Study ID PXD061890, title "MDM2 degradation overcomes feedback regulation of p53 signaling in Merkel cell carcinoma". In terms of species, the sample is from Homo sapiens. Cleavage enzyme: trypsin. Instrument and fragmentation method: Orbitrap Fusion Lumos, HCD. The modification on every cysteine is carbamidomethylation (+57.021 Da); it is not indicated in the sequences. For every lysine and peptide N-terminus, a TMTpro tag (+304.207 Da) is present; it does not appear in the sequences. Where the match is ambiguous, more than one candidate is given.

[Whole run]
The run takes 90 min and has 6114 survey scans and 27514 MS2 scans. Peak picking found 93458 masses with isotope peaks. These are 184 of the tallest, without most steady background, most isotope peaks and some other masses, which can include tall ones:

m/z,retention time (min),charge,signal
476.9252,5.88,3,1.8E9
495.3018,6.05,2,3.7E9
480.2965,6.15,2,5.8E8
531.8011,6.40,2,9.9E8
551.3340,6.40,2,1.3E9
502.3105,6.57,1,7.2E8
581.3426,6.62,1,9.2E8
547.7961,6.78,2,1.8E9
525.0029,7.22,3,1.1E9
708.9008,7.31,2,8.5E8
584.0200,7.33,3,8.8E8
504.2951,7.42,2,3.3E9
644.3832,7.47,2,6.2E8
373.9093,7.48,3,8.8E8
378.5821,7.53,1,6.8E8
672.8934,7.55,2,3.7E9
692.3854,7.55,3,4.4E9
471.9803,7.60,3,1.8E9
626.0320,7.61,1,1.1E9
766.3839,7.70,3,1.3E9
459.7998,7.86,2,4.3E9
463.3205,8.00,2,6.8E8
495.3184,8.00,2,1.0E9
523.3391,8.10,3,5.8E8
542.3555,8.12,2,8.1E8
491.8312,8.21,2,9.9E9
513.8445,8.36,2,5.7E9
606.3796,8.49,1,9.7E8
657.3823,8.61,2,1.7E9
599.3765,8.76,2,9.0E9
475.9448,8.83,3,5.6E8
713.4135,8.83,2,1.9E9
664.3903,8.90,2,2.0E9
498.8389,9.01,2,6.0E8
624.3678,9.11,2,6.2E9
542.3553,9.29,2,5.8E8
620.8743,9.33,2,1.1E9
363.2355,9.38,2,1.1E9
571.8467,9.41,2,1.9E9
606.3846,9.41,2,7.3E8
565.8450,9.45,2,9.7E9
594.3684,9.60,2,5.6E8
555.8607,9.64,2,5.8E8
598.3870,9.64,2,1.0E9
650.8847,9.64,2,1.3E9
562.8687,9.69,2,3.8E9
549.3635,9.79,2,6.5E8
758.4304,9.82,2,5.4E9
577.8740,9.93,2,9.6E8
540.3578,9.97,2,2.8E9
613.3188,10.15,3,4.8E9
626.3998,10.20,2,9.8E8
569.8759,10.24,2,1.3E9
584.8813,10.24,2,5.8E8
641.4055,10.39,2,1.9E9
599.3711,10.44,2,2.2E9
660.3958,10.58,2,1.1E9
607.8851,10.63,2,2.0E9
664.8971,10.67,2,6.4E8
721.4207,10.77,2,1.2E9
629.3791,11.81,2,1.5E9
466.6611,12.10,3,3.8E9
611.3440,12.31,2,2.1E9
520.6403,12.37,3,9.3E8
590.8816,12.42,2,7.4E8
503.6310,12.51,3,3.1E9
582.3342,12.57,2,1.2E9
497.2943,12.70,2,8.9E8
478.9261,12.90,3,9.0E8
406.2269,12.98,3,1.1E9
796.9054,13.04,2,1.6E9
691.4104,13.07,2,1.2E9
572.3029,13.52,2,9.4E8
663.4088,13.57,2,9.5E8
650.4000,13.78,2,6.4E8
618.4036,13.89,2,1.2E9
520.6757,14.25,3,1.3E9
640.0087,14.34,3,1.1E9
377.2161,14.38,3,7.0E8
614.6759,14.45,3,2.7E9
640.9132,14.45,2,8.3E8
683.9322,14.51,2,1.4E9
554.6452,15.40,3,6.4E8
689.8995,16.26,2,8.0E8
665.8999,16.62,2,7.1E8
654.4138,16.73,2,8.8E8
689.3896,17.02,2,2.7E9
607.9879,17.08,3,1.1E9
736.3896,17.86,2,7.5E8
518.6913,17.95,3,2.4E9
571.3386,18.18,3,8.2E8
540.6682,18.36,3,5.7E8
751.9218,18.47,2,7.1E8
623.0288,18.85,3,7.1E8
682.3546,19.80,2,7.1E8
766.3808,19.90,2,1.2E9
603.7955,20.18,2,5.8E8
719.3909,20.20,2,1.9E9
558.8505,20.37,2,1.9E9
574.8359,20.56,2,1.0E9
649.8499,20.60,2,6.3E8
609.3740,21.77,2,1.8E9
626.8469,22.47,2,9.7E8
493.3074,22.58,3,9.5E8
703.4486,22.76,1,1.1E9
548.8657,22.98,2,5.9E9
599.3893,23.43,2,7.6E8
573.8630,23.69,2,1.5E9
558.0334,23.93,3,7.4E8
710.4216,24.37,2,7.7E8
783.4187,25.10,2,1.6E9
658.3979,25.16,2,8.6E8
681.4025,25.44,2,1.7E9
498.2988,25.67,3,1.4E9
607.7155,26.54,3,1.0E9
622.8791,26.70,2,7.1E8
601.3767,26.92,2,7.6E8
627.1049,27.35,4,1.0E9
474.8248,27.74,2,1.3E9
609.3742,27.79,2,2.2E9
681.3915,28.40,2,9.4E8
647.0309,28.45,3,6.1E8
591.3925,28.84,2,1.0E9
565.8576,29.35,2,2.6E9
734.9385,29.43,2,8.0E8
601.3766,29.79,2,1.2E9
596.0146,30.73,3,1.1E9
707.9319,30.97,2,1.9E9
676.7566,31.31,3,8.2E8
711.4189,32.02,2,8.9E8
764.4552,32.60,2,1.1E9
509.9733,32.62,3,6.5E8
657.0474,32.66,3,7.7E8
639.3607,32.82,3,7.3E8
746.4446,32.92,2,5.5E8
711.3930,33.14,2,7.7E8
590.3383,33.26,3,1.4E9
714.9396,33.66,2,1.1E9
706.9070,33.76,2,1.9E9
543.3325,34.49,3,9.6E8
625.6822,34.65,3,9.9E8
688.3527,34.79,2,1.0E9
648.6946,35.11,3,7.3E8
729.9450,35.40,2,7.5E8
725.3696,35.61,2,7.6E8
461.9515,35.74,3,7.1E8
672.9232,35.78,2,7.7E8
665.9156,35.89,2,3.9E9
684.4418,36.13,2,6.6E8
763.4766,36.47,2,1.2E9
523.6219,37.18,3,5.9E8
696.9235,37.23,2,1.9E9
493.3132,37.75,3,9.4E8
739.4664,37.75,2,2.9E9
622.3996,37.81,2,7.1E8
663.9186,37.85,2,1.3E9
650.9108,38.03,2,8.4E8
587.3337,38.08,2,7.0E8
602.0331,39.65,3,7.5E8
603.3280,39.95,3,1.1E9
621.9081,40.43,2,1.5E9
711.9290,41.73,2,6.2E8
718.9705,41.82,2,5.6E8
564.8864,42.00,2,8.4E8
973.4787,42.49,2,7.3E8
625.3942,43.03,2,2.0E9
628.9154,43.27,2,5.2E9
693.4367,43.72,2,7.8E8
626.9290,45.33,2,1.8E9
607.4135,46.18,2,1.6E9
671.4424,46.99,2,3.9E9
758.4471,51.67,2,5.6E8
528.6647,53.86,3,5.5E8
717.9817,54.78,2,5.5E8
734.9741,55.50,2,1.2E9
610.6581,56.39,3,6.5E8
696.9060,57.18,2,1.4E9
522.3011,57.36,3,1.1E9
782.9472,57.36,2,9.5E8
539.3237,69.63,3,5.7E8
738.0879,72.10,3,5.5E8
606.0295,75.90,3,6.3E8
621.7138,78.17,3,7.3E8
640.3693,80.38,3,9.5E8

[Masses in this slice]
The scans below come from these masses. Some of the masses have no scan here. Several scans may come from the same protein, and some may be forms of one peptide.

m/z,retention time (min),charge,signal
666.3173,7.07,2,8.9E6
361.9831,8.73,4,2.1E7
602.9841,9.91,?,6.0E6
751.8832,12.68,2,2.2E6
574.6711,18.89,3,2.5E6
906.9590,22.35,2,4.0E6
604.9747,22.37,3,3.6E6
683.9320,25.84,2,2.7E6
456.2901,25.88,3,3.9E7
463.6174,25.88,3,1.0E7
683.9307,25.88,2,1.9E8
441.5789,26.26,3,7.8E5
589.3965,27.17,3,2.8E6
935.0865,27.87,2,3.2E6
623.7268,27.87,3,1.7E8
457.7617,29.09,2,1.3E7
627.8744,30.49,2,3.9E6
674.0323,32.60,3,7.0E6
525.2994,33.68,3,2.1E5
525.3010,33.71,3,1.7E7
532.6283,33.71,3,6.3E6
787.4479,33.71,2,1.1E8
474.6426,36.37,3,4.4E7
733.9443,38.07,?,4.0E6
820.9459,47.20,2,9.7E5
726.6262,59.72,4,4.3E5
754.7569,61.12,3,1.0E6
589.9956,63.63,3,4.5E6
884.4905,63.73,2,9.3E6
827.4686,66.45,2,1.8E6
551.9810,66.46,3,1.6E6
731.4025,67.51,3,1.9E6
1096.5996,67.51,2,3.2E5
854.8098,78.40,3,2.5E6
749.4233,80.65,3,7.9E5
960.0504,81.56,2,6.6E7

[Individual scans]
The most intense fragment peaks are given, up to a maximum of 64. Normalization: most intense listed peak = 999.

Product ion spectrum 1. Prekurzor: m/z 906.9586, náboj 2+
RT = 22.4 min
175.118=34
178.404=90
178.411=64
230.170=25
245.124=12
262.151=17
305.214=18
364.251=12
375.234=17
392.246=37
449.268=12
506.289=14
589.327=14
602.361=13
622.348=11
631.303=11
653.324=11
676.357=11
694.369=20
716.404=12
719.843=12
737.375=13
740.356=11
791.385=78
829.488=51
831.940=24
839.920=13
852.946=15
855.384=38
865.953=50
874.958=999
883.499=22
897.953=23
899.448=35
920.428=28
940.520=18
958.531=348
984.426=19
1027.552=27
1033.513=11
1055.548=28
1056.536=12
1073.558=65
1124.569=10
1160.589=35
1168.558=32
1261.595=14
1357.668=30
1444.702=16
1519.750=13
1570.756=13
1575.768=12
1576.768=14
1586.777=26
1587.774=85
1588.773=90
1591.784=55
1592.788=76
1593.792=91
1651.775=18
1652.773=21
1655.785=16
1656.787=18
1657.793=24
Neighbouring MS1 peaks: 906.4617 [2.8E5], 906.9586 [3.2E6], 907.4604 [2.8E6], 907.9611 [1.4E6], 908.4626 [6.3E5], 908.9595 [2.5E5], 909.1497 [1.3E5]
Peak annotations: 175.118 [y(1)+]; 245.124 [y(2)-NH3+]; 262.151 [y(2)+]; 305.214 [tag ion]; 364.251 [a(1)+]; 375.234 [y(3)+]; 392.246 [b(1)+]; 449.268 [b(2)+]; 506.289 [b(3)+]; 589.327 [b(4)-CH4SO+]; 602.361 [y(5)+]; 653.324 [b(4)+]; 676.357 [b(5)-CH4SO+]; 716.404 [y(6)+]; 740.356 [b(5)+]; 791.385 [b(6)-CH4SO+]; 829.488 [y(7)+]; 855.384 [b(6)+]; 874.958 [precursor-CH4SO++]; 897.953 [precursor-H2O++]; 920.428 [b(7)-CH4SO+]; 940.520 [y(8)-H2O+]; 958.531 [y(8)+]; 984.426 [b(7)+]; 1033.513 [b(8)-CH4SO+]; 1055.548 [y(9)-H2O+]; 1056.536 [y(9)-NH3+]; 1073.558 [y(9)+]; 1160.589 [y(10)+]; 1261.595 [b(10)-CH4SO+]; 1357.668 [y(13)-CH4SO+]
Candidate: SGGM(+15.99)SN(+0.98)ELNNIISR
Match probability: 0.99
Source protein: ATP-citrate synthase (ACLY, P53396)

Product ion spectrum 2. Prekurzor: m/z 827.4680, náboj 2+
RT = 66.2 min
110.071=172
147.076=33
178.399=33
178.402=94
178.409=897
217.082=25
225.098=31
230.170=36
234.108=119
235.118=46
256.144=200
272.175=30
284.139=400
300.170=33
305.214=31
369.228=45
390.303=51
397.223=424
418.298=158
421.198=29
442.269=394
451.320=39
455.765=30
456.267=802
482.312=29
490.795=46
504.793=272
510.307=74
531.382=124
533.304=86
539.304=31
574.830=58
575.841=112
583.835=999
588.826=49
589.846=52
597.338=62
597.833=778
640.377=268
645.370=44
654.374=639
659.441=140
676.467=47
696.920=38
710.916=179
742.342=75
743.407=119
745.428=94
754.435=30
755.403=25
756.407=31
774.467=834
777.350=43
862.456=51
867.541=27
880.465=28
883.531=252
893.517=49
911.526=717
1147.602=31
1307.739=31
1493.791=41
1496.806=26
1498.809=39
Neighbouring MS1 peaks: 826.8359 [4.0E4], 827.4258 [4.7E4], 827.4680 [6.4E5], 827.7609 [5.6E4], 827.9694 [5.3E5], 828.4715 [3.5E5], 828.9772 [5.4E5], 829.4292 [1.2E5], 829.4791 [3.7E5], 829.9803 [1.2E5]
Peak annotations: 110.071 [imm(H)]; 147.076 [y(1)+]; 217.082 [y(2)-NH3+]; 234.108 [y(2)+]; 235.118 [internal HP]; 256.144 [internal PW-CO]; 272.175 [internal WL-CO]; 284.139 [internal PW]; 300.170 [internal WL]; 305.214 [tag ion]; 390.303 [a(1)+]; 397.223 [internal PWL]; 418.298 [b(1)+]; 421.198 [internal HPW]; 442.269 [y(4)-H2O+]; 456.267 [b(5)++]; 504.793 [b(6)++]; 510.307 [internal PWLL]; 531.382 [b(2)+]; 588.826 [b(7)-H2O++]; 597.338 [internal PWLLS]; 597.833 [b(7)++]; 645.370 [b(8)-H2O++]; 654.374 [b(8)++]; 659.441 [b(3)+]; 710.916 [b(9)++]; 743.407 [y(6)+]; 745.428 [b(10)-H2O++]; 754.435 [b(10)++]; 774.467 [b(4)+]; 862.456 [y(7)-H2O+]; 880.465 [y(7)+]; 883.531 [a(5)+]; 893.517 [b(5)-H2O+]; 911.526 [b(5)+]; 1307.739 [b(8)+]
Candidate: LLQDHPWLLSQ
Match probability: 0.99
Source protein: ATP-citrate synthase (ACLY, P53396)

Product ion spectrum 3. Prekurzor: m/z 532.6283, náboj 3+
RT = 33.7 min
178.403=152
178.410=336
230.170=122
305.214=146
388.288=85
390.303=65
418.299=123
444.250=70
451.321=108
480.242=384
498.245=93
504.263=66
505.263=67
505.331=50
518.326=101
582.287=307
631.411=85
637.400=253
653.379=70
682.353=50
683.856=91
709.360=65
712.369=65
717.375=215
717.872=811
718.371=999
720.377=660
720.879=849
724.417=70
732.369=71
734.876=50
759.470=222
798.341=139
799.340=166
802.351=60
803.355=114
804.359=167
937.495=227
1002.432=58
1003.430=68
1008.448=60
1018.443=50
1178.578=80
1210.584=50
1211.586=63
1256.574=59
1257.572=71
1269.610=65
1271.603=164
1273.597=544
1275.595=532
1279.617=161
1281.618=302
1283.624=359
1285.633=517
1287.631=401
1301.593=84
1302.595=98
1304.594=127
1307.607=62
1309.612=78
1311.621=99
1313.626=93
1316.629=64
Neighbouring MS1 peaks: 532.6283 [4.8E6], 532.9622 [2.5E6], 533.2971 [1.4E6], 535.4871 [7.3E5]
Peak annotations: 305.214 [tag ion]; 390.303 [a(1)+]; 418.299 [b(1)+]; 451.321 [y(1)+]; 505.331 [b(2)+]; 637.400 [y(2)+]; 1178.578 [y(7)+]
Candidate: ISYGPDWK, carrying a sodium ion in place of a proton (+21.982 Da) at an undetermined site
Match probability: 0.40
Other possibilities: other (0.60)
Source protein: Beta-hexosaminidase subunit alpha (HEXA, P06865), if the peptide is right

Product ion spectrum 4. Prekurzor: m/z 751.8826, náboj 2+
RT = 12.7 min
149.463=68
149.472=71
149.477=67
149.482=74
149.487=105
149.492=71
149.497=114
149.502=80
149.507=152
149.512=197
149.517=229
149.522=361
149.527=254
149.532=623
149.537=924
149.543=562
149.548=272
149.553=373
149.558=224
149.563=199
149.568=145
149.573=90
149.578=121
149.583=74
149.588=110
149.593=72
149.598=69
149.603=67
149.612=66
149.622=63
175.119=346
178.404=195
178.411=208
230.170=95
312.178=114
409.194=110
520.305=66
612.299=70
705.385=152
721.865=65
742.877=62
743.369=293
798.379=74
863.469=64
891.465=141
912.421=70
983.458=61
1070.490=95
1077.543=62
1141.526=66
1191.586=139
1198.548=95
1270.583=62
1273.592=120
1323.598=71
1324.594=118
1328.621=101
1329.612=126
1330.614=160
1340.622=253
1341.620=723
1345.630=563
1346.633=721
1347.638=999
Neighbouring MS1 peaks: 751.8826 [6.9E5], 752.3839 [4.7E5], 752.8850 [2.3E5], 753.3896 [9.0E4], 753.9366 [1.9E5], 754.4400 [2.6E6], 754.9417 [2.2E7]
Peak annotations: 175.119 [y(1)+]; 312.178 [y(2)+]; 409.194 [y(3)-NH3+]; 520.305 [b(3)+]; 612.299 [y(4)+]; 705.385 [b(5)+]; 742.877 [precursor-H2O++]; 743.369 [precursor-NH3++]; 798.379 [y(5)+]; 863.469 [a(6)+]; 891.465 [b(6)+]; 912.421 [y(6)+]; 983.458 [y(7)+]; 1070.490 [y(8)+]; 1077.543 [b(7)+]; 1141.526 [y(9)+]; 1191.586 [b(8)+]
Candidate: GASANWWNHR
Match probability: 0.99
Source protein: Acyl-CoA 6-desaturase (FADS2, O95864)

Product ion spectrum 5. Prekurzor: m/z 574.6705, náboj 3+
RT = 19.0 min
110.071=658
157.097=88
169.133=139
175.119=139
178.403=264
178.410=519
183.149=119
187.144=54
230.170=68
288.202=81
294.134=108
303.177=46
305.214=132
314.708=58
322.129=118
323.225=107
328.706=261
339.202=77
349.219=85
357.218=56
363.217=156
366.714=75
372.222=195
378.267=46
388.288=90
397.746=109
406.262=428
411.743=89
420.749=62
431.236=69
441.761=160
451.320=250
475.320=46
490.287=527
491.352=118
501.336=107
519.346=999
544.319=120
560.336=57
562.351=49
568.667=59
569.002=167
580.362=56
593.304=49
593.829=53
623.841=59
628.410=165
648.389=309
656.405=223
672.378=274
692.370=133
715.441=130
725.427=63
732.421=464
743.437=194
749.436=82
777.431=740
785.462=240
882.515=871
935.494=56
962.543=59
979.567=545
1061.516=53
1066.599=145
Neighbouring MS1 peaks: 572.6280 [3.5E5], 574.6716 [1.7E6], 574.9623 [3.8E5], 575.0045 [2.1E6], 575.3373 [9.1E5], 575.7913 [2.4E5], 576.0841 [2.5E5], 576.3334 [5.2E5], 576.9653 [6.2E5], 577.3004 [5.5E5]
Peak annotations: 110.071 [imm(H)]; 175.119 [y(1)+]; 303.177 [y(2)+]; 305.214 [tag ion]; 328.706 [b(3)++]; 339.202 [internal PLQ]; 363.217 [b(4)-H2O++]; 372.222 [b(4)++]; 378.267 [a(1)+]; 406.262 [b(1)+]; 411.743 [b(5)-H2O++]; 420.749 [b(5)++]; 431.236 [y(3)+]; 441.761 [y(7)++]; 490.287 [y(8)++]; 491.352 [a(2)+]; 501.336 [b(2)-H2O+]; 519.346 [b(2)+]; 544.319 [y(4)+]; 568.667 [precursor-H2O+++]; 628.410 [a(3)+]; 656.405 [b(3)+]; 672.378 [y(5)+]; 715.441 [a(4)+]; 725.427 [b(4)-H2O+]; 743.437 [b(4)+]; 785.462 [y(6)+]; 882.515 [y(7)+]; 962.543 [y(8)-NH3+]; 979.567 [y(8)+]; 1066.599 [y(9)+]
Candidate: TLHSPPLQLQQR
Match probability: 0.99
Source protein: Inositol hexakisphosphate and diphosphoinositol-pentakisphosphate kinase 1 (PPIP5K1, Q6PFW1)

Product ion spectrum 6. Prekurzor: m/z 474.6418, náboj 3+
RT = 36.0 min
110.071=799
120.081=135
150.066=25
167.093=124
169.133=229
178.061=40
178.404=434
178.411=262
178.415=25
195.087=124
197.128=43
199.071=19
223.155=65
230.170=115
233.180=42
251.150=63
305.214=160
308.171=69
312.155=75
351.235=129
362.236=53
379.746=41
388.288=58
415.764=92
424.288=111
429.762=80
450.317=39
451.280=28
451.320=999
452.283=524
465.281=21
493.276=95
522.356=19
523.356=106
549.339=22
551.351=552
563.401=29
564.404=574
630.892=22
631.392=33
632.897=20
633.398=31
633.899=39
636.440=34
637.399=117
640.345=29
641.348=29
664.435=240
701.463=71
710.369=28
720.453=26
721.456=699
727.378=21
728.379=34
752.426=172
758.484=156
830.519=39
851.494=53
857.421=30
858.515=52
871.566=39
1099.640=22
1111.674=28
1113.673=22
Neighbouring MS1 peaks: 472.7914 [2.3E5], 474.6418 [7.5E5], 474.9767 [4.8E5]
Peak annotations: 110.071 [imm(H)]; 120.081 [imm(F)]; 167.093 [internal GH-CO]; 195.087 [internal GH]; 223.155 [internal HL-CO]; 251.150 [internal HL]; 305.214 [tag ion]; 308.171 [internal IGH]; 351.235 [y(3)++]; 379.746 [y(4)++]; 424.288 [a(1)+]; 429.762 [b(5)++]; 451.320 [y(1)+]; 452.283 [b(1)+]; 523.356 [a(2)+]; 551.351 [b(2)+]; 564.404 [y(2)+]; 636.440 [a(3)+]; 664.435 [b(3)+]; 701.463 [y(3)+]; 721.456 [b(4)+]; 758.484 [y(4)+]; 830.519 [a(5)+]; 858.515 [b(5)+]; 871.566 [y(5)+]
Candidate: FVIGHLK
Match probability: 0.99
Source protein: Acyl-CoA 6-desaturase (FADS2, O95864) (or a close relative)

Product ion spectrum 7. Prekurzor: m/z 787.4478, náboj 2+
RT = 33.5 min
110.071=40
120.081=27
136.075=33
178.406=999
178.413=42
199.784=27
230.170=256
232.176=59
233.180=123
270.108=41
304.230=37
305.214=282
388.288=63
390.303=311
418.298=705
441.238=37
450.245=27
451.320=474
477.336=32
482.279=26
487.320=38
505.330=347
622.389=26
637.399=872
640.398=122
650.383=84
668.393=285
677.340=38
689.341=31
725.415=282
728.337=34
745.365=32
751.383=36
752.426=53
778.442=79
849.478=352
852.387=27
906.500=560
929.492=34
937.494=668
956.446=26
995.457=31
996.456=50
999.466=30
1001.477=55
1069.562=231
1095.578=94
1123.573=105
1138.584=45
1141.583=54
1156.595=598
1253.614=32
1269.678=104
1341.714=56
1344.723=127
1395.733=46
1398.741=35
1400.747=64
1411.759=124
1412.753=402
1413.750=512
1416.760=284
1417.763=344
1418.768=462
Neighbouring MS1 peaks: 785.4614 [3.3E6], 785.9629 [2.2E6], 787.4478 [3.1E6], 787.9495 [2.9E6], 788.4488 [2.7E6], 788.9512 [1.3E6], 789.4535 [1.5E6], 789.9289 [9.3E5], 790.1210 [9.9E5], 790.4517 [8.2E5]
Peak annotations: 136.075 [imm(Y)]; 270.108 [internal GPD]; 305.214 [tag ion]; 390.303 [a(1)+]; 418.298 [b(1)+]; 451.320 [y(1)+]; 477.336 [a(2)+]; 487.320 [b(2)-H2O+]; 505.330 [b(2)+]; 637.399 [y(2)+]; 640.398 [a(3)+]; 650.383 [b(3)-H2O+]; 668.393 [b(3)+]; 725.415 [b(4)+]; 752.426 [y(3)+]; 778.442 [precursor-H2O++]; 849.478 [y(4)+]; 906.500 [y(5)+]; 937.494 [b(6)+]; 1069.562 [y(6)+]; 1095.578 [a(7)+]; 1123.573 [b(7)+]; 1138.584 [y(7)-H2O+]; 1156.595 [y(7)+]
Candidate: ISYGPDWK
Match probability: 0.99
Source protein: Beta-hexosaminidase subunit alpha (HEXA, P06865)

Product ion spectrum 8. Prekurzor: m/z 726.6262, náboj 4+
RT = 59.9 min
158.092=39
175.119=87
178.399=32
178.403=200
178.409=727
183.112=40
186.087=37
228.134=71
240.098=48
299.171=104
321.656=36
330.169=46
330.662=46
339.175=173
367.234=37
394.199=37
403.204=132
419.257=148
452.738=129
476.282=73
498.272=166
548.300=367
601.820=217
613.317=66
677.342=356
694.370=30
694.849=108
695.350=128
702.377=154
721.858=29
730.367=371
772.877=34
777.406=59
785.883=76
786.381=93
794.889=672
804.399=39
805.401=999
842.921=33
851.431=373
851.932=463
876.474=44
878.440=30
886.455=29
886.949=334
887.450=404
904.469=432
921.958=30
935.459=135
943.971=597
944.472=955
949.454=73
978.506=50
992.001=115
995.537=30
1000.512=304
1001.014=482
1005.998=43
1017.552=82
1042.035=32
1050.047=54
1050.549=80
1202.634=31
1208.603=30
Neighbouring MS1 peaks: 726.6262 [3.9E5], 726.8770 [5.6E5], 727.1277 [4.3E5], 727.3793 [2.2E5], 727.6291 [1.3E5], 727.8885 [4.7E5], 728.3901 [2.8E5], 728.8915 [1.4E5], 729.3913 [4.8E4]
Peak annotations: 158.092 [y(1)-NH3+]; 175.119 [y(1)+]; 186.087 [internal NA]; 228.134 [internal QV]; 299.171 [internal LNA]; 419.257 [b(1)+]; 476.282 [y(4)+]; 498.272 [y(8)++]; 548.300 [b(2)+]; 613.317 [y(10)++]; 677.342 [b(3)+]; 694.849 [y(11)++]; 695.350 [y(11)++ 13C]; 702.377 [y(6)+]; 721.858 [y(12)-NH3++]; 730.367 [y(12)++]; 777.406 [a(4)+]; 785.883 [y(13)-H2O++]; 786.381 [y(13)-NH3++]; 794.889 [y(13)++]; 805.401 [b(4)+]; 842.921 [y(14)-NH3++]; 851.431 [y(14)++]; 851.932 [y(14)++ 13C]; 876.474 [a(5)+]; 878.440 [y(15)-NH3++]; 886.455 [b(5)-H2O+]; 886.949 [y(15)++]; 887.450 [b(5)-NH3+]; 904.469 [b(5)+]; 935.459 [y(16)-NH3++]; 943.971 [y(16)++]; 944.472 [y(16)++ 13C]; 978.506 [y(8)-NH3+]; 992.001 [y(17)-NH3++]; 995.537 [y(8)+]; 1000.512 [y(17)++]; 1001.014 [y(17)++ 13C]; 1017.552 [b(6)+]; 1050.047 [y(18)++]; 1050.549 [y(18)++ 13C]; 1202.634 [b(8)+]; 1208.603 [y(10)-NH3+]
Candidate: NEEQVLNAIEAYTEHRPEITSR
Match probability: 0.99
Source protein: Protein zer-1 homolog (ZER1, Q7Z7L7)

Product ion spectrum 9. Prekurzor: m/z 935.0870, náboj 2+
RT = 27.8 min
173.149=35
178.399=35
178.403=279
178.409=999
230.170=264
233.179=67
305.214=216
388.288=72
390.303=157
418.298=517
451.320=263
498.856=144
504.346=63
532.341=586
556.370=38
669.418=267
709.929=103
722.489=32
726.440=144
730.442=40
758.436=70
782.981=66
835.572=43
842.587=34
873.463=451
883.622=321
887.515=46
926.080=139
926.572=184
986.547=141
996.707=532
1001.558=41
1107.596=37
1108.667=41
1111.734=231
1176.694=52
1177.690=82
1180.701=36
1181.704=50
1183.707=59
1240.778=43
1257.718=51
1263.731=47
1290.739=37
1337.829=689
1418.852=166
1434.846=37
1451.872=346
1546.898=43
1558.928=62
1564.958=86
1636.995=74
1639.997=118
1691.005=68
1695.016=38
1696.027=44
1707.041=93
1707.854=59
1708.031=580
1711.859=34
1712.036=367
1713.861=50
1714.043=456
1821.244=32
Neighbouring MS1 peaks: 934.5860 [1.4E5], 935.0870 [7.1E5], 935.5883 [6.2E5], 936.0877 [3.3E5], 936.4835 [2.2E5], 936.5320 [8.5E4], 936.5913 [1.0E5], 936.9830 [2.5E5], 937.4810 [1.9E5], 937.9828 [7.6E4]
Peak annotations: 305.214 [tag ion]; 390.303 [a(1)+]; 418.298 [b(1)+]; 451.320 [y(1)+]; 504.346 [a(2)+]; 532.341 [b(2)+]; 556.370 [y(4)++]; 669.418 [y(6)++]; 709.929 [b(7)++]; 726.440 [y(7)++]; 730.442 [a(4)+]; 758.436 [b(4)+]; 873.463 [b(5)+]; 883.622 [y(2)+]; 887.515 [internal PEDIK]; 926.080 [precursor-H2O++]; 926.572 [precursor-NH3++]; 986.547 [b(6)+]; 996.707 [y(3)+]; 1111.734 [y(4)+]; 1240.778 [y(5)+]; 1337.829 [y(6)+]; 1418.852 [b(7)+]; 1434.846 [y(7)-NH3+]; 1451.872 [y(7)+]
Candidate: LNPEDIKK
Match probability: 0.99
Source protein: ATP-citrate synthase (ACLY, P53396)

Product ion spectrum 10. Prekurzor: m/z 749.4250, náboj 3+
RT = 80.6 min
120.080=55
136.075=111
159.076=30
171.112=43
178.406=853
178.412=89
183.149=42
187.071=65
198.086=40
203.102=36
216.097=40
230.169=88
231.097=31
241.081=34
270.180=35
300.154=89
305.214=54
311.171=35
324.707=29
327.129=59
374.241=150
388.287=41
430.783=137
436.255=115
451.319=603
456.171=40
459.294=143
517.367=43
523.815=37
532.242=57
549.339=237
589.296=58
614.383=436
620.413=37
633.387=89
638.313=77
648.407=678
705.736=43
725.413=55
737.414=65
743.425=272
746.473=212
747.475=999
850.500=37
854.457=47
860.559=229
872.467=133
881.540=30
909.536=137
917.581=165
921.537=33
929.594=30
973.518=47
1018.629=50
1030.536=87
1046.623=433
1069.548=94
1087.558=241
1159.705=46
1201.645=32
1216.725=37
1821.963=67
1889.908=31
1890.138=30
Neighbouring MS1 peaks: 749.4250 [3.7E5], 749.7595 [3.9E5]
Peak annotations: 136.075 [imm(Y)]; 159.076 [internal GT]; 171.112 [internal LG]; 187.071 [internal GE]; 198.086 [internal GGT-H2O]; 203.102 [internal TE-CO]; 216.097 [internal GGT]; 231.097 [internal TE]; 270.180 [internal VLG]; 300.154 [internal LGE]; 305.214 [tag ion]; 436.255 [b(1)+]; 451.319 [y(1)+]; 549.339 [b(2)+]; 614.383 [y(2)+]; 620.413 [a(3)+]; 648.407 [b(3)+]; 725.413 [y(3)-H2O+]; 743.425 [y(3)+]; 747.475 [b(4)+]; 854.457 [y(4)-H2O+]; 860.559 [b(5)+]; 872.467 [y(4)+]; 917.581 [b(6)+]; 973.518 [y(5)+]; 1018.629 [a(7)+]; 1030.536 [y(6)+]; 1046.623 [b(7)+]; 1069.548 [y(7)-H2O+]; 1087.558 [y(7)+]; 1159.705 [b(8)+]; 1216.725 [b(9)+]
Candidate: MIVVLGEIGGTEEYK
Match probability: 0.99
Source protein: ATP-citrate synthase (ACLY, P53396)

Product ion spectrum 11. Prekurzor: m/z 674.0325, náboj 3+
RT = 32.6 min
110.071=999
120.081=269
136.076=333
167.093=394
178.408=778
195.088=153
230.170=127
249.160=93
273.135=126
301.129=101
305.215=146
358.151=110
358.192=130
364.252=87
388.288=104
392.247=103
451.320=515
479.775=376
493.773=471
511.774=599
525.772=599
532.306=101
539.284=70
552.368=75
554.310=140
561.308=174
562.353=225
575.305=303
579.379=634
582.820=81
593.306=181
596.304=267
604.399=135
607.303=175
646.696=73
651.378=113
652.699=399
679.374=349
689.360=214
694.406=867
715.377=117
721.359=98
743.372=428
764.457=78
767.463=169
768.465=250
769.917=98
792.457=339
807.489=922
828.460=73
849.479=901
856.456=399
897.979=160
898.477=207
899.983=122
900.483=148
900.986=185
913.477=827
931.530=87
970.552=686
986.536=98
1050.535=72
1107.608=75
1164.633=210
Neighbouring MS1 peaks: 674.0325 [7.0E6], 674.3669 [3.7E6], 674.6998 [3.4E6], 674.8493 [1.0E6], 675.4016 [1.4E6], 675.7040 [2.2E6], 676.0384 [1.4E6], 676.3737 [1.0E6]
Peak annotations: 110.071 [imm(H)]; 120.081 [imm(F)]; 136.076 [imm(Y)]; 167.093 [internal GH-CO]; 195.088 [internal GH]; 273.135 [internal HY-CO]; 301.129 [internal HY]; 305.215 [tag ion]; 358.151 [internal GHY]; 364.252 [a(1)+]; 392.247 [b(1)+]; 451.320 [y(1)+]; 525.772 [b(7)++]; 532.306 [b(3)-CH4SO+]; 539.284 [b(2)+]; 554.310 [y(6)++]; 562.353 [y(2)-NH3+]; 579.379 [y(2)+]; 582.820 [y(7)++]; 596.304 [b(3)+]; 607.303 [b(8)++]; 652.699 [precursor-CH4SO+++]; 679.374 [b(4)-CH4SO+]; 694.406 [y(3)+]; 715.377 [a(4)+]; 721.359 [b(10)++]; 743.372 [b(4)+]; 792.457 [b(5)-CH4SO+]; 807.489 [y(4)+]; 828.460 [a(5)+]; 849.479 [b(6)-CH4SO+]; 856.456 [b(5)+]; 913.477 [b(6)+]; 970.552 [y(5)+]; 986.536 [b(7)-CH4SO+]; 1050.535 [b(7)+]; 1107.608 [y(6)+]; 1164.633 [y(7)+]
Candidate: SM(+15.99)GFIGHYLDQK
Match probability: 0.99
Source protein: ATP-citrate synthase (ACLY, P53396)

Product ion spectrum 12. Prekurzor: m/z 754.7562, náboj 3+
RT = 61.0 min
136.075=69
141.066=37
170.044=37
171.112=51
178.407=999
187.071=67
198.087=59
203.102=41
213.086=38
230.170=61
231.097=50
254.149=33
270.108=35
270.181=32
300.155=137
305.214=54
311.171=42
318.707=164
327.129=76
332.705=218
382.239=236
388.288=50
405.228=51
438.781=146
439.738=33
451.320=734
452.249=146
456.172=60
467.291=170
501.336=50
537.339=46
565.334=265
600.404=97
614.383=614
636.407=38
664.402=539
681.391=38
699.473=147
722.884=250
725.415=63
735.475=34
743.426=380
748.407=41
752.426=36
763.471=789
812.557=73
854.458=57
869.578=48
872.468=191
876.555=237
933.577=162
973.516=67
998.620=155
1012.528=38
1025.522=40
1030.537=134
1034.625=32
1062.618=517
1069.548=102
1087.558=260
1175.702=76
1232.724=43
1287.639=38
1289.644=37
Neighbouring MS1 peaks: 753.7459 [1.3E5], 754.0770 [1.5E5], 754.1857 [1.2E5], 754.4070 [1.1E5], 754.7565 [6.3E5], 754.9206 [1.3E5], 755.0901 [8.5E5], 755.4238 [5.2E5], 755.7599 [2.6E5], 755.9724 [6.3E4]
Against scan 10, the neutral mass is about 15.99 Da heavier. Recurring here: that scan's y(1)+, y(2)+, y(3)+, y(4)+, y(5)+, y(6)+ and y(7)+. Shifted by that mass: scan 10's b(1)+ to 452.249, b(2)+ to 565.334, b(3)+ to 664.402, b(4)+ to 763.471, b(5)+ to 876.555.
Peak annotations: 136.075 [imm(Y)]; 171.112 [internal LG]; 187.071 [internal GE]; 203.102 [internal TE-CO]; 213.086 [internal TE-H2O]; 231.097 [internal TE]; 270.181 [internal VLG]; 300.155 [internal LGE]; 305.214 [tag ion]; 451.320 [y(1)+]; 452.249 [b(1)+]; 501.336 [b(2)-CH4SO+]; 537.339 [a(2)+]; 565.334 [b(2)+]; 600.404 [b(3)-CH4SO+]; 614.383 [y(2)+]; 636.407 [a(3)+]; 664.402 [b(3)+]; 699.473 [b(4)-CH4SO+]; 725.415 [y(3)-H2O+]; 735.475 [a(4)+]; 743.426 [y(3)+]; 763.471 [b(4)+]; 812.557 [b(5)-CH4SO+]; 854.458 [y(4)-H2O+]; 869.578 [b(6)-CH4SO+]; 872.468 [y(4)+]; 876.555 [b(5)+]; 933.577 [b(6)+]; 973.516 [y(5)+]; 998.620 [b(7)-CH4SO+]; 1012.528 [y(6)-H2O+]; 1030.537 [y(6)+]; 1034.625 [a(7)+]; 1062.618 [b(7)+]; 1069.548 [y(7)-H2O+]; 1087.558 [y(7)+]; 1175.702 [b(8)+]; 1232.724 [b(9)+]
Candidate: M(+15.99)IVVLGEIGGTEEYK
Match probability: 0.99
Source protein: ATP-citrate synthase (ACLY, P53396)

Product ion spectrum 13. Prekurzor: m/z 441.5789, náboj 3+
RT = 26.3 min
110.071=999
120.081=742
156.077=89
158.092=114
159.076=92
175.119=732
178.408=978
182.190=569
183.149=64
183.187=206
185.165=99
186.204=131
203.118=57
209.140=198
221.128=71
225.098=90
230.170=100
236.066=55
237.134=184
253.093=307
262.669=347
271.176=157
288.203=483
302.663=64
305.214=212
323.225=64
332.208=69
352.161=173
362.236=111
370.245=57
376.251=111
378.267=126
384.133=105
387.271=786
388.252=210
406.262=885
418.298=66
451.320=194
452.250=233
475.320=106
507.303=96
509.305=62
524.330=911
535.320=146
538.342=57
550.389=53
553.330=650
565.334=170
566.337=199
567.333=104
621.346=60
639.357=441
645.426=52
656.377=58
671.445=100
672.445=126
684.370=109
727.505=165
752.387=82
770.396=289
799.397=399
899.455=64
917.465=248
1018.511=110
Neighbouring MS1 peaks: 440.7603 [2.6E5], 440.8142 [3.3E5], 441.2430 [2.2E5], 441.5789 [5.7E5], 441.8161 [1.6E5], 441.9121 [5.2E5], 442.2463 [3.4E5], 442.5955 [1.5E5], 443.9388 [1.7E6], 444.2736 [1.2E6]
Peak annotations: 110.071 [imm(H)]; 120.081 [imm(F)]; 158.092 [y(1)-NH3+]; 175.119 [y(1)+]; 209.140 [internal HV-CO]; 225.098 [internal DH-CO]; 237.134 [internal HV]; 253.093 [internal DH]; 262.669 [y(4)++]; 271.176 [y(2)-NH3+]; 288.203 [y(2)+]; 305.214 [tag ion]; 352.161 [internal DHV]; 370.245 [y(3)-NH3+]; 378.267 [a(1)+]; 384.133 [internal MDH]; 387.271 [y(3)+]; 406.262 [b(1)+]; 507.303 [y(4)-NH3+]; 524.330 [y(4)+]; 535.320 [b(2)-H2O+]; 553.330 [b(2)+]; 621.346 [y(5)-H2O+]; 639.357 [y(5)+]; 656.377 [a(3)+]; 684.370 [b(3)+]; 752.387 [y(6)-H2O+]; 770.396 [y(6)+]; 799.397 [b(4)+]; 899.455 [y(7)-H2O+]; 917.465 [y(7)+]
Candidate: TFMDHVLR
Match probability: 0.99
Source protein: ATP-citrate synthase (ACLY, P53396)

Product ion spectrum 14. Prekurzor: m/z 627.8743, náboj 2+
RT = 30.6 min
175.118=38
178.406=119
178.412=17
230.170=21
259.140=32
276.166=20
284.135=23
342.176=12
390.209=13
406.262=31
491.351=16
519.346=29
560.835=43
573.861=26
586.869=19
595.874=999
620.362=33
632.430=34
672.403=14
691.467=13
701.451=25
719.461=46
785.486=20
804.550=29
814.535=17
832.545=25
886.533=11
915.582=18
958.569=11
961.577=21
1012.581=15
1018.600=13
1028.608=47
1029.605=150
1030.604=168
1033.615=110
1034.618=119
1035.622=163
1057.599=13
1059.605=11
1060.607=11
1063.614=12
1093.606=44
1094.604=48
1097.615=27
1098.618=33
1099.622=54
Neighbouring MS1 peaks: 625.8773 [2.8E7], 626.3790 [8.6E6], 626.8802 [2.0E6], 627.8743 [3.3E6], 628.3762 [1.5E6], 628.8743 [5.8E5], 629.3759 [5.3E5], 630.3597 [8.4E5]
Peak annotations: 175.118 [y(1)+]; 259.140 [y(2)-NH3+]; 276.166 [y(2)+]; 406.262 [b(1)+]; 491.351 [a(2)+]; 519.346 [b(2)+]; 595.874 [precursor-CH4SO++]; 632.430 [b(3)+]; 672.403 [y(6)-CH4SO+]; 691.467 [a(4)+]; 701.451 [b(4)-H2O+]; 719.461 [b(4)+]; 785.486 [y(7)-CH4SO+]; 804.550 [a(5)+]; 814.535 [b(5)-H2O+]; 832.545 [b(5)+]; 915.582 [b(6)-CH4SO+]; 961.577 [b(6)-H2O+]
Candidate: TILSLM(+15.99)TR
Match probability: 0.90
Source protein: ATP-citrate synthase (ACLY, P53396)

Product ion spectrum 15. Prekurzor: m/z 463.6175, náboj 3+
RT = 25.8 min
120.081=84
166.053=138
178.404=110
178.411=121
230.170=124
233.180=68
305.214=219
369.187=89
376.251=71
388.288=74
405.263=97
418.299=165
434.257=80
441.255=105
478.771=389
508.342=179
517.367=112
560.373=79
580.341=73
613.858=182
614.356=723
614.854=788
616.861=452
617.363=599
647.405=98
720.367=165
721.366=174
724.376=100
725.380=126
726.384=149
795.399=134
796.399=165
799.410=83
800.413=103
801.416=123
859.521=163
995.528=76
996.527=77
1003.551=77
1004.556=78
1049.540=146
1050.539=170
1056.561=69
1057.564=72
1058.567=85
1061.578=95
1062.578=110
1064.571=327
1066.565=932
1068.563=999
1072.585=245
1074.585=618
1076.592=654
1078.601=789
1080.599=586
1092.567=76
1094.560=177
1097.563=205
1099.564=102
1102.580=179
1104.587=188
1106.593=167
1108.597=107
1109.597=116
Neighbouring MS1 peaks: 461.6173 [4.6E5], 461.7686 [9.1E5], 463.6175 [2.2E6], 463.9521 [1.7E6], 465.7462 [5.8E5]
Peak annotations: -
Candidate: unknown

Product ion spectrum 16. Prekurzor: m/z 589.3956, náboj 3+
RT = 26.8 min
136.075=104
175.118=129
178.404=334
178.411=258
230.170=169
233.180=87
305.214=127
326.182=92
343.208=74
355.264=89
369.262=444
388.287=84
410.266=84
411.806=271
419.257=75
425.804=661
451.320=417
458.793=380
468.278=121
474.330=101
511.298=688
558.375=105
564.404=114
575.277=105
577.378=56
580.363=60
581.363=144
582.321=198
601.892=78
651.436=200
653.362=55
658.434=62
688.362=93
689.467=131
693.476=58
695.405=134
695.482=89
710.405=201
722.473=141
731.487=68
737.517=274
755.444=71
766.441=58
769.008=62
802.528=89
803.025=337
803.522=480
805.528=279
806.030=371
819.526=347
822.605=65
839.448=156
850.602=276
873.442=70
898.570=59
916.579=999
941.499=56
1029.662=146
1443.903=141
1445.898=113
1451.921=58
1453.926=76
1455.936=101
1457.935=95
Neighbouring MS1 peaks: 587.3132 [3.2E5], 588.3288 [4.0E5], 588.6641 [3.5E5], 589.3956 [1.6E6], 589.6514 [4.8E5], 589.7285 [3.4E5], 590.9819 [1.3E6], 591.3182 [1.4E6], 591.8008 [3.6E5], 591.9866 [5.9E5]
Peak annotations: 305.214 [tag ion]; 369.262 [b(1)++]; 410.266 [y(5)++]; 425.804 [b(2)++]; 451.320 [y(1)+]; 458.793 [y(6)++]; 474.330 [b(3)++]; 558.375 [b(5)++]; 564.404 [y(2)+]; 601.892 [b(6)++]; 651.436 [y(3)+]; 658.434 [b(7)++]; 722.473 [y(4)+]; 737.517 [b(1)+]; 819.526 [y(5)+]; 822.605 [a(2)+]; 850.602 [b(2)+]; 898.570 [y(6)-H2O+]; 916.579 [y(6)+]; 1029.662 [y(7)+]
Candidate: KLPPASLK
Match probability: 0.99
Source protein: Inositol hexakisphosphate and diphosphoinositol-pentakisphosphate kinase 1 (PPIP5K1, Q6PFW1)

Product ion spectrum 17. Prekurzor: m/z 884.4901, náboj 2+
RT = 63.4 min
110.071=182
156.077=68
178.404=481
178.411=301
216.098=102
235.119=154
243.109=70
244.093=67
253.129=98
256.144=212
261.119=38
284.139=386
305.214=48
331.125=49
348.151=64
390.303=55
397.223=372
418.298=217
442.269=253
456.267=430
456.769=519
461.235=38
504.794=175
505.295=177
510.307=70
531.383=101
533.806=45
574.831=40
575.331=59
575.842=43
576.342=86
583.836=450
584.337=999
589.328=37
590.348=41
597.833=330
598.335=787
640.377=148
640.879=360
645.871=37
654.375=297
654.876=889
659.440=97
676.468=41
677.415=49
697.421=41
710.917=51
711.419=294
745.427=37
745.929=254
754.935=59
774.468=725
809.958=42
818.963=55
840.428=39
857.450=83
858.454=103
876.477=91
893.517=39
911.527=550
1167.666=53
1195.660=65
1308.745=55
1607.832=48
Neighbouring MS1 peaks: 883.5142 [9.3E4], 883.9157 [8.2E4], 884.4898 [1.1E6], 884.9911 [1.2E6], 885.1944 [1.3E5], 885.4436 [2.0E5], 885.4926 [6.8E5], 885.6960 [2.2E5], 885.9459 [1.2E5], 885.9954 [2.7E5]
Against scan 2, the neutral mass is about 114.04 Da heavier. Shared peaks include that scan's b(2)+, b(3)+, b(4)+, b(5)+, b(6)++, b(7)++, b(8)++ and b(9)++. Moved by the same mass: that scan's y(1)+ to 261.119 (y(2)+ here), y(2)+ to 348.151 (y(3)+ here), y(6)+ to 857.450 (y(7)+ here).
Peak annotations: 110.071 [imm(H)]; 243.109 [y(2)-H2O+]; 244.093 [y(2)-NH3+]; 261.119 [y(2)+]; 305.214 [tag ion]; 331.125 [y(3)-NH3+]; 348.151 [y(3)+]; 390.303 [a(1)+]; 397.223 [internal PWL]; 418.298 [b(1)+]; 442.269 [internal LLSQ]; 461.235 [y(4)+]; 504.794 [b(6)++]; 505.295 [b(6)++ 13C]; 510.307 [internal PWLL]; 531.383 [b(2)+]; 597.833 [b(7)++]; 654.375 [b(8)++]; 659.440 [b(3)+]; 710.917 [b(9)++]; 745.427 [b(10)-H2O++]; 774.468 [b(4)+]; 840.428 [y(7)-NH3+]; 857.450 [y(7)+]; 893.517 [b(5)-H2O+]; 911.527 [b(5)+]
Candidate: LLQDHPWLLSQN
Match probability: 0.99
Source protein: ATP-citrate synthase (ACLY, P53396)

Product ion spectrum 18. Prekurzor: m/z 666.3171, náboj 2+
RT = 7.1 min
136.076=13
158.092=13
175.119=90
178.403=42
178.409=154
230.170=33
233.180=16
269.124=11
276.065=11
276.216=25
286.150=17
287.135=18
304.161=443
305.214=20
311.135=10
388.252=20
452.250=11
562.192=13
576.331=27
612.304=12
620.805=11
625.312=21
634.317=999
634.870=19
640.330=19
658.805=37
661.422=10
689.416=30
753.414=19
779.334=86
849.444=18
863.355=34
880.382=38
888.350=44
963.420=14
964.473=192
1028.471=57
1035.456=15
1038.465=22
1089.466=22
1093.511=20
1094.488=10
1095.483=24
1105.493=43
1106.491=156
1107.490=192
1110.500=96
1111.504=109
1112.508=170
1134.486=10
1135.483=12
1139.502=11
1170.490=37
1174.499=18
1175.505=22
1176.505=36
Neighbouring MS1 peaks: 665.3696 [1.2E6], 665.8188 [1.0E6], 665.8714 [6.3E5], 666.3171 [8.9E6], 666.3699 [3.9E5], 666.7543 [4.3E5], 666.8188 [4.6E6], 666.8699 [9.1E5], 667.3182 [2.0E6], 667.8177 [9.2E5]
Peak annotations: 158.092 [y(1)-NH3+]; 175.119 [y(1)+]; 286.150 [y(2)-H2O+]; 287.135 [y(2)-NH3+]; 304.161 [y(2)+]; 305.214 [tag ion]; 452.250 [b(1)+]; 562.192 [y(4)-NH3+]; 576.331 [b(3)-CH4SO+]; 634.317 [precursor-CH4SO++]; 640.330 [b(3)+]; 689.416 [b(4)-CH4SO+]; 753.414 [b(4)+]; 779.334 [y(6)+]; 849.444 [b(5)-CH4SO+]; 863.355 [y(7)-NH3+]; 880.382 [y(7)+]; 964.473 [b(6)-CH4SO+]; 1028.471 [b(6)+]; 1093.511 [b(7)-CH4SO+]; 1139.502 [b(7)-H2O+]
Candidate: M(+15.99)TSICDER
Match probability: 0.99
Source protein: ATP-citrate synthase (ACLY, P53396)

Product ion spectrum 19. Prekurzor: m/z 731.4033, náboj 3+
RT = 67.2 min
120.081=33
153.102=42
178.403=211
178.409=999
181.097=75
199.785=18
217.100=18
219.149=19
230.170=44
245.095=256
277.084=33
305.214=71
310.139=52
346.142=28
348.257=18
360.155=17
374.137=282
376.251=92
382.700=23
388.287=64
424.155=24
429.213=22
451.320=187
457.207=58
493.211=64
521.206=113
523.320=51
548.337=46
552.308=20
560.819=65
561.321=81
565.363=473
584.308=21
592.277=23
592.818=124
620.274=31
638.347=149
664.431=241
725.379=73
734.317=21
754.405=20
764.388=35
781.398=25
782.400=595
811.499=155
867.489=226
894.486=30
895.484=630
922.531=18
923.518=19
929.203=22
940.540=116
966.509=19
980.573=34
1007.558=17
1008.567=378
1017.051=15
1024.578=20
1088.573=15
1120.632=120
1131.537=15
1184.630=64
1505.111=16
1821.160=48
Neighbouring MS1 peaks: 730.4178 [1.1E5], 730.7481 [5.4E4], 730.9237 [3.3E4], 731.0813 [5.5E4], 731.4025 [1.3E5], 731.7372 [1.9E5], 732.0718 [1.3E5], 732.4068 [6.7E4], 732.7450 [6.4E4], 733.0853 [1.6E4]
Peak annotations: 120.081 [imm(F)]; 217.100 [internal PM(+15.99)-CO]; 245.095 [internal PM(+15.99)]; 277.084 [internal M(+15.99)E]; 305.214 [tag ion]; 348.257 [a(1)+]; 374.137 [internal PM(+15.99)E]; 376.251 [b(1)+]; 424.155 [internal M(+15.99)EF]; 451.320 [y(1)+]; 521.206 [internal PM(+15.99)EF]; 523.320 [b(2)+]; 548.337 [y(2)-NH3+]; 560.819 [y(7)-CH4SO++]; 561.321 [y(7)-CH4SO++ 13C]; 565.363 [y(2)+]; 584.308 [y(7)-NH3++]; 592.818 [y(7)++]; 620.274 [internal PM(+15.99)EFV]; 638.347 [b(3)+]; 664.431 [y(3)+]; 725.379 [b(4)+]; 734.317 [internal PM(+15.99)EFVN]; 754.405 [a(5)+]; 764.388 [b(5)-H2O+]; 782.400 [b(5)+]; 811.499 [y(4)+]; 867.489 [a(6)+]; 895.484 [b(6)+]; 922.531 [y(5)-H2O+]; 923.518 [y(5)-NH3+]; 940.540 [y(5)+]; 980.573 [a(7)+]; 1008.567 [b(7)+]; 1120.632 [y(7)-CH4SO+]; 1184.630 [y(7)+]
Candidate: AFDSGIIPM(+15.99)EFVNK
Match probability: 0.99
Source protein: ATP-citrate synthase (ACLY, P53396)

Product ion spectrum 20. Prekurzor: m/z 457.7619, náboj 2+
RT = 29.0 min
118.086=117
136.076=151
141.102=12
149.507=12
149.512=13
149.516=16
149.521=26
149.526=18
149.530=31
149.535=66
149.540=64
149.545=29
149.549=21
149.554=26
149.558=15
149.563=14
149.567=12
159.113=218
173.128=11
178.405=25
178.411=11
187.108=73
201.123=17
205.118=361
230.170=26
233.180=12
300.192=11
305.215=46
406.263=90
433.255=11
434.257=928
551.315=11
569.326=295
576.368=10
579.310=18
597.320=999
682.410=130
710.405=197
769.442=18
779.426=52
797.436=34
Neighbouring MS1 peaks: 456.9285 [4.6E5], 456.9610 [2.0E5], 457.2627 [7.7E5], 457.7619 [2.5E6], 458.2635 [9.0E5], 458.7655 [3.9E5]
Peak annotations: -
Candidate: no confident match

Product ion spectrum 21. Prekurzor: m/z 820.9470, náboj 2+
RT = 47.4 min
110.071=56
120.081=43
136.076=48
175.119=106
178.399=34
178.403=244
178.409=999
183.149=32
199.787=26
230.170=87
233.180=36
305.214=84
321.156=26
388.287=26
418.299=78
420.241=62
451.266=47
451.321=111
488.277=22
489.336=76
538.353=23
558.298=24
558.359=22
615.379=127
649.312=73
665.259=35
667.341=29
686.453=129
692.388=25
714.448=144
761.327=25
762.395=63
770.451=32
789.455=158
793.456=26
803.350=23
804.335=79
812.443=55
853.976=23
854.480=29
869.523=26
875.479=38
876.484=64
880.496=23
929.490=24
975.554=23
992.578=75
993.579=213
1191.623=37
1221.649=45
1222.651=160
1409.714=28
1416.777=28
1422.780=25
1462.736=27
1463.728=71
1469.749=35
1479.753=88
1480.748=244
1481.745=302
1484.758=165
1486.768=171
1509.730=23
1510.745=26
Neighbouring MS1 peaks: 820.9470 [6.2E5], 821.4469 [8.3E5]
Peak annotations: 136.076 [imm(Y)]; 175.119 [y(1)+]; 305.214 [tag ion]; 321.156 [y(2)-NH3+]; 420.241 [b(1)+]; 451.266 [y(3)+]; 488.277 [y(8)-NH3++]; 649.312 [b(3)+]; 667.341 [y(5)+]; 762.395 [b(4)+]; 875.479 [b(5)+]; 975.554 [y(8)-NH3+]; 992.578 [y(8)+]; 1221.649 [y(10)+]
Candidate: DNDLLVSELYR
Match probability: 0.90
Source protein: SH3KBP1-binding protein 1 (SHKBP1, Q8TBC3)

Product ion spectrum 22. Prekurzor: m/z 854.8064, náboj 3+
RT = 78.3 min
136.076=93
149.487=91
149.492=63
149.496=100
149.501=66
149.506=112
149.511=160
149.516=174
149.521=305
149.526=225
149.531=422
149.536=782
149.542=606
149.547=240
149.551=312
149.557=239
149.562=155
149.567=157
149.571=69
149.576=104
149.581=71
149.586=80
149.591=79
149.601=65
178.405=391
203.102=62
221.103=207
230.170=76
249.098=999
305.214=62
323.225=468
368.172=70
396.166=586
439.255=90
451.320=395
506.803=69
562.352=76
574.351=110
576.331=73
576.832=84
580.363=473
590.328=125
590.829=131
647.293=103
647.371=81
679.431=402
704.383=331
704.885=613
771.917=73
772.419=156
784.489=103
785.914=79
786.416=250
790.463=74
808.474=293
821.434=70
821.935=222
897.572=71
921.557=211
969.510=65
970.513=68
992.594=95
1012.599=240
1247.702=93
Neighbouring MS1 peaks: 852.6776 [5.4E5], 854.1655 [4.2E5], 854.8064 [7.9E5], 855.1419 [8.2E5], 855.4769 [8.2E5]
Peak annotations: 136.076 [imm(Y)]; 305.214 [tag ion]; 439.255 [internal PLLD]; 451.320 [y(1)+]; 562.352 [y(2)-H2O+]; 580.363 [y(2)+]; 590.328 [b(8)++]; 590.829 [b(8)++ 13C]; 679.431 [y(3)+]; 704.383 [b(10)++]; 785.914 [b(11)++]; 790.463 [y(4)-H2O+]; 808.474 [y(4)+]; 821.434 [b(12)++]; 921.557 [y(5)+]; 969.510 [b(6)+]; 970.513 [b(6)+ 13C]; 992.594 [y(6)+]
Candidate: Q(-17.03)HFPATPLLDYALEVEK
Match probability: 0.65
Other possibilities: other (0.35)
Source protein: ATP-citrate synthase (ACLY, P53396), if the peptide is right

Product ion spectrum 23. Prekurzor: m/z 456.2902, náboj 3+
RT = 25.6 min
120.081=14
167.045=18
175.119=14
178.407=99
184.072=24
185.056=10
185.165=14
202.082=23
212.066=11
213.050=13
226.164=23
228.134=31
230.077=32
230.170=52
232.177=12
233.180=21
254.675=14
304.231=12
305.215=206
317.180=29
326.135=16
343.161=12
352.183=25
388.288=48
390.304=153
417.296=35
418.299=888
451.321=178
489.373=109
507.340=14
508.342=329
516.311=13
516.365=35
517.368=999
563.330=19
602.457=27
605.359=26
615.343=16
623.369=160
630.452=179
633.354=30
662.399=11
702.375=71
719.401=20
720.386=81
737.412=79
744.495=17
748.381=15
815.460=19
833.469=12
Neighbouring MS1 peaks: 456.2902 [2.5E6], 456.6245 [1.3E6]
Peak annotations: 202.082 [internal ND-CO]; 226.164 [y(1)++]; 228.134 [internal IN]; 230.077 [internal ND]; 254.675 [y(2)++]; 305.215 [tag ion]; 343.161 [internal IND]; 390.304 [a(1)+]; 418.299 [b(1)+]; 451.321 [y(1)+]; 489.373 [a(2)+]; 508.342 [y(2)+]; 517.368 [b(2)+]; 602.457 [a(3)+]; 605.359 [y(3)-H2O+]; 623.369 [y(3)+]; 630.452 [b(3)+]; 719.401 [y(4)-H2O+]; 720.386 [y(4)-NH3+]; 737.412 [y(4)+]; 744.495 [b(4)+]; 833.469 [y(5)-NH3+]
Candidate: LVINDGK
Match probability: 0.98
Source protein: Adenosine 5'-monophosphoramidase HINT2 (HINT2, Q9BX68)

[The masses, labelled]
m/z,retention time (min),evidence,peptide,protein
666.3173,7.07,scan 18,M(+15.99)TSICDER,ACLY
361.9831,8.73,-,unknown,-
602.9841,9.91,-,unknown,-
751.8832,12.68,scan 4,GASANWWNHR,FADS2
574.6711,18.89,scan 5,TLHSPPLQLQQR,PPIP5K1
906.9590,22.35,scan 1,SGGM(+15.99)SN(+0.98)ELNNIISR,ACLY
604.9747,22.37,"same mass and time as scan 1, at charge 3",SGGM(+15.99)SN(+0.98)ELNNIISR,ACLY
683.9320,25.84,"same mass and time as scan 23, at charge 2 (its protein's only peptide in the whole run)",LVINDGK,HINT2 (rests on one peptide)
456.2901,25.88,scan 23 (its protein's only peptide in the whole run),LVINDGK,HINT2 (rests on one peptide)
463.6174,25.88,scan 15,unknown,-
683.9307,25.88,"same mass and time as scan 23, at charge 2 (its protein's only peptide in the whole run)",LVINDGK,HINT2 (rests on one peptide)
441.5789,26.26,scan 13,TFMDHVLR,ACLY
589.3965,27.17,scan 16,KLPPASLK,PPIP5K1
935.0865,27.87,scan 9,LNPEDIKK,ACLY
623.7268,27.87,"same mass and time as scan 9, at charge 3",LNPEDIKK,ACLY
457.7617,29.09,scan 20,unknown,-
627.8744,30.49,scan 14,TILSLM(+15.99)TR,ACLY
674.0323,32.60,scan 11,SM(+15.99)GFIGHYLDQK,ACLY
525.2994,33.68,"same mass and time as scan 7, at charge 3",ISYGPDWK,HEXA
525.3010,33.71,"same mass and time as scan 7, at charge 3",ISYGPDWK,HEXA
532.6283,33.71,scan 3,ISYGPDWK with a sodium ion in place of a proton (+21.982 Da) (unlocalised) (only a guess),"HEXA, if the peptide is right"
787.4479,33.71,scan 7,ISYGPDWK,HEXA
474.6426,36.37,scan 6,FVIGHLK,FADS2 (or a close relative)
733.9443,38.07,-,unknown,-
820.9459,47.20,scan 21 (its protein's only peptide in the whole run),DNDLLVSELYR,SHKBP1 (rests on one peptide)
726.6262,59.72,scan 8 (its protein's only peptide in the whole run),NEEQVLNAIEAYTEHRPEITSR,ZER1 (rests on one peptide)
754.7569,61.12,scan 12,M(+15.99)IVVLGEIGGTEEYK,ACLY
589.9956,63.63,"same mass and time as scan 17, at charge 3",LLQDHPWLLSQN,ACLY
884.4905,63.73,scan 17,LLQDHPWLLSQN,ACLY
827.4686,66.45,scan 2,LLQDHPWLLSQ,ACLY
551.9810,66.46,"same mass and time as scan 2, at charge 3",LLQDHPWLLSQ,ACLY
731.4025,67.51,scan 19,AFDSGIIPM(+15.99)EFVNK,ACLY
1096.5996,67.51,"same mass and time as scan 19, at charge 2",AFDSGIIPM(+15.99)EFVNK,ACLY
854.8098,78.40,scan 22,Q(-17.03)HFPATPLLDYALEVEK (uncertain),"ACLY, if the peptide is right"
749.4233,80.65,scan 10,MIVVLGEIGGTEEYK,ACLY
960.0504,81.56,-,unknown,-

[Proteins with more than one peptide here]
- Scans 1, 2, 9, 10, 11, 12, 13, 14, 17, 18 and 19: 10 peptides of ATP-citrate synthase (ACLY, P53396). These scans cover residues 43-54, 160-167, 322-329, 663-676, 696-703, 712-726, 841-848, 949-962 and 1066-1077 of its 1101 residues. Scan 22 may belong here too.
- Scans 4 and 6: 2 peptides of Acyl-CoA 6-desaturase (FADS2, O95864). These scans cover residues 200-216 of its 444 residues. 1 of the peptides could also come from a close relative.
- Scans 5 and 16: 2 peptides of Inositol hexakisphosphate and diphosphoinositol-pentakisphosphate kinase 1 (PPIP5K1, Q6PFW1). These scans cover residues 1051-1058 and 1149-1160 of its 1433 residues.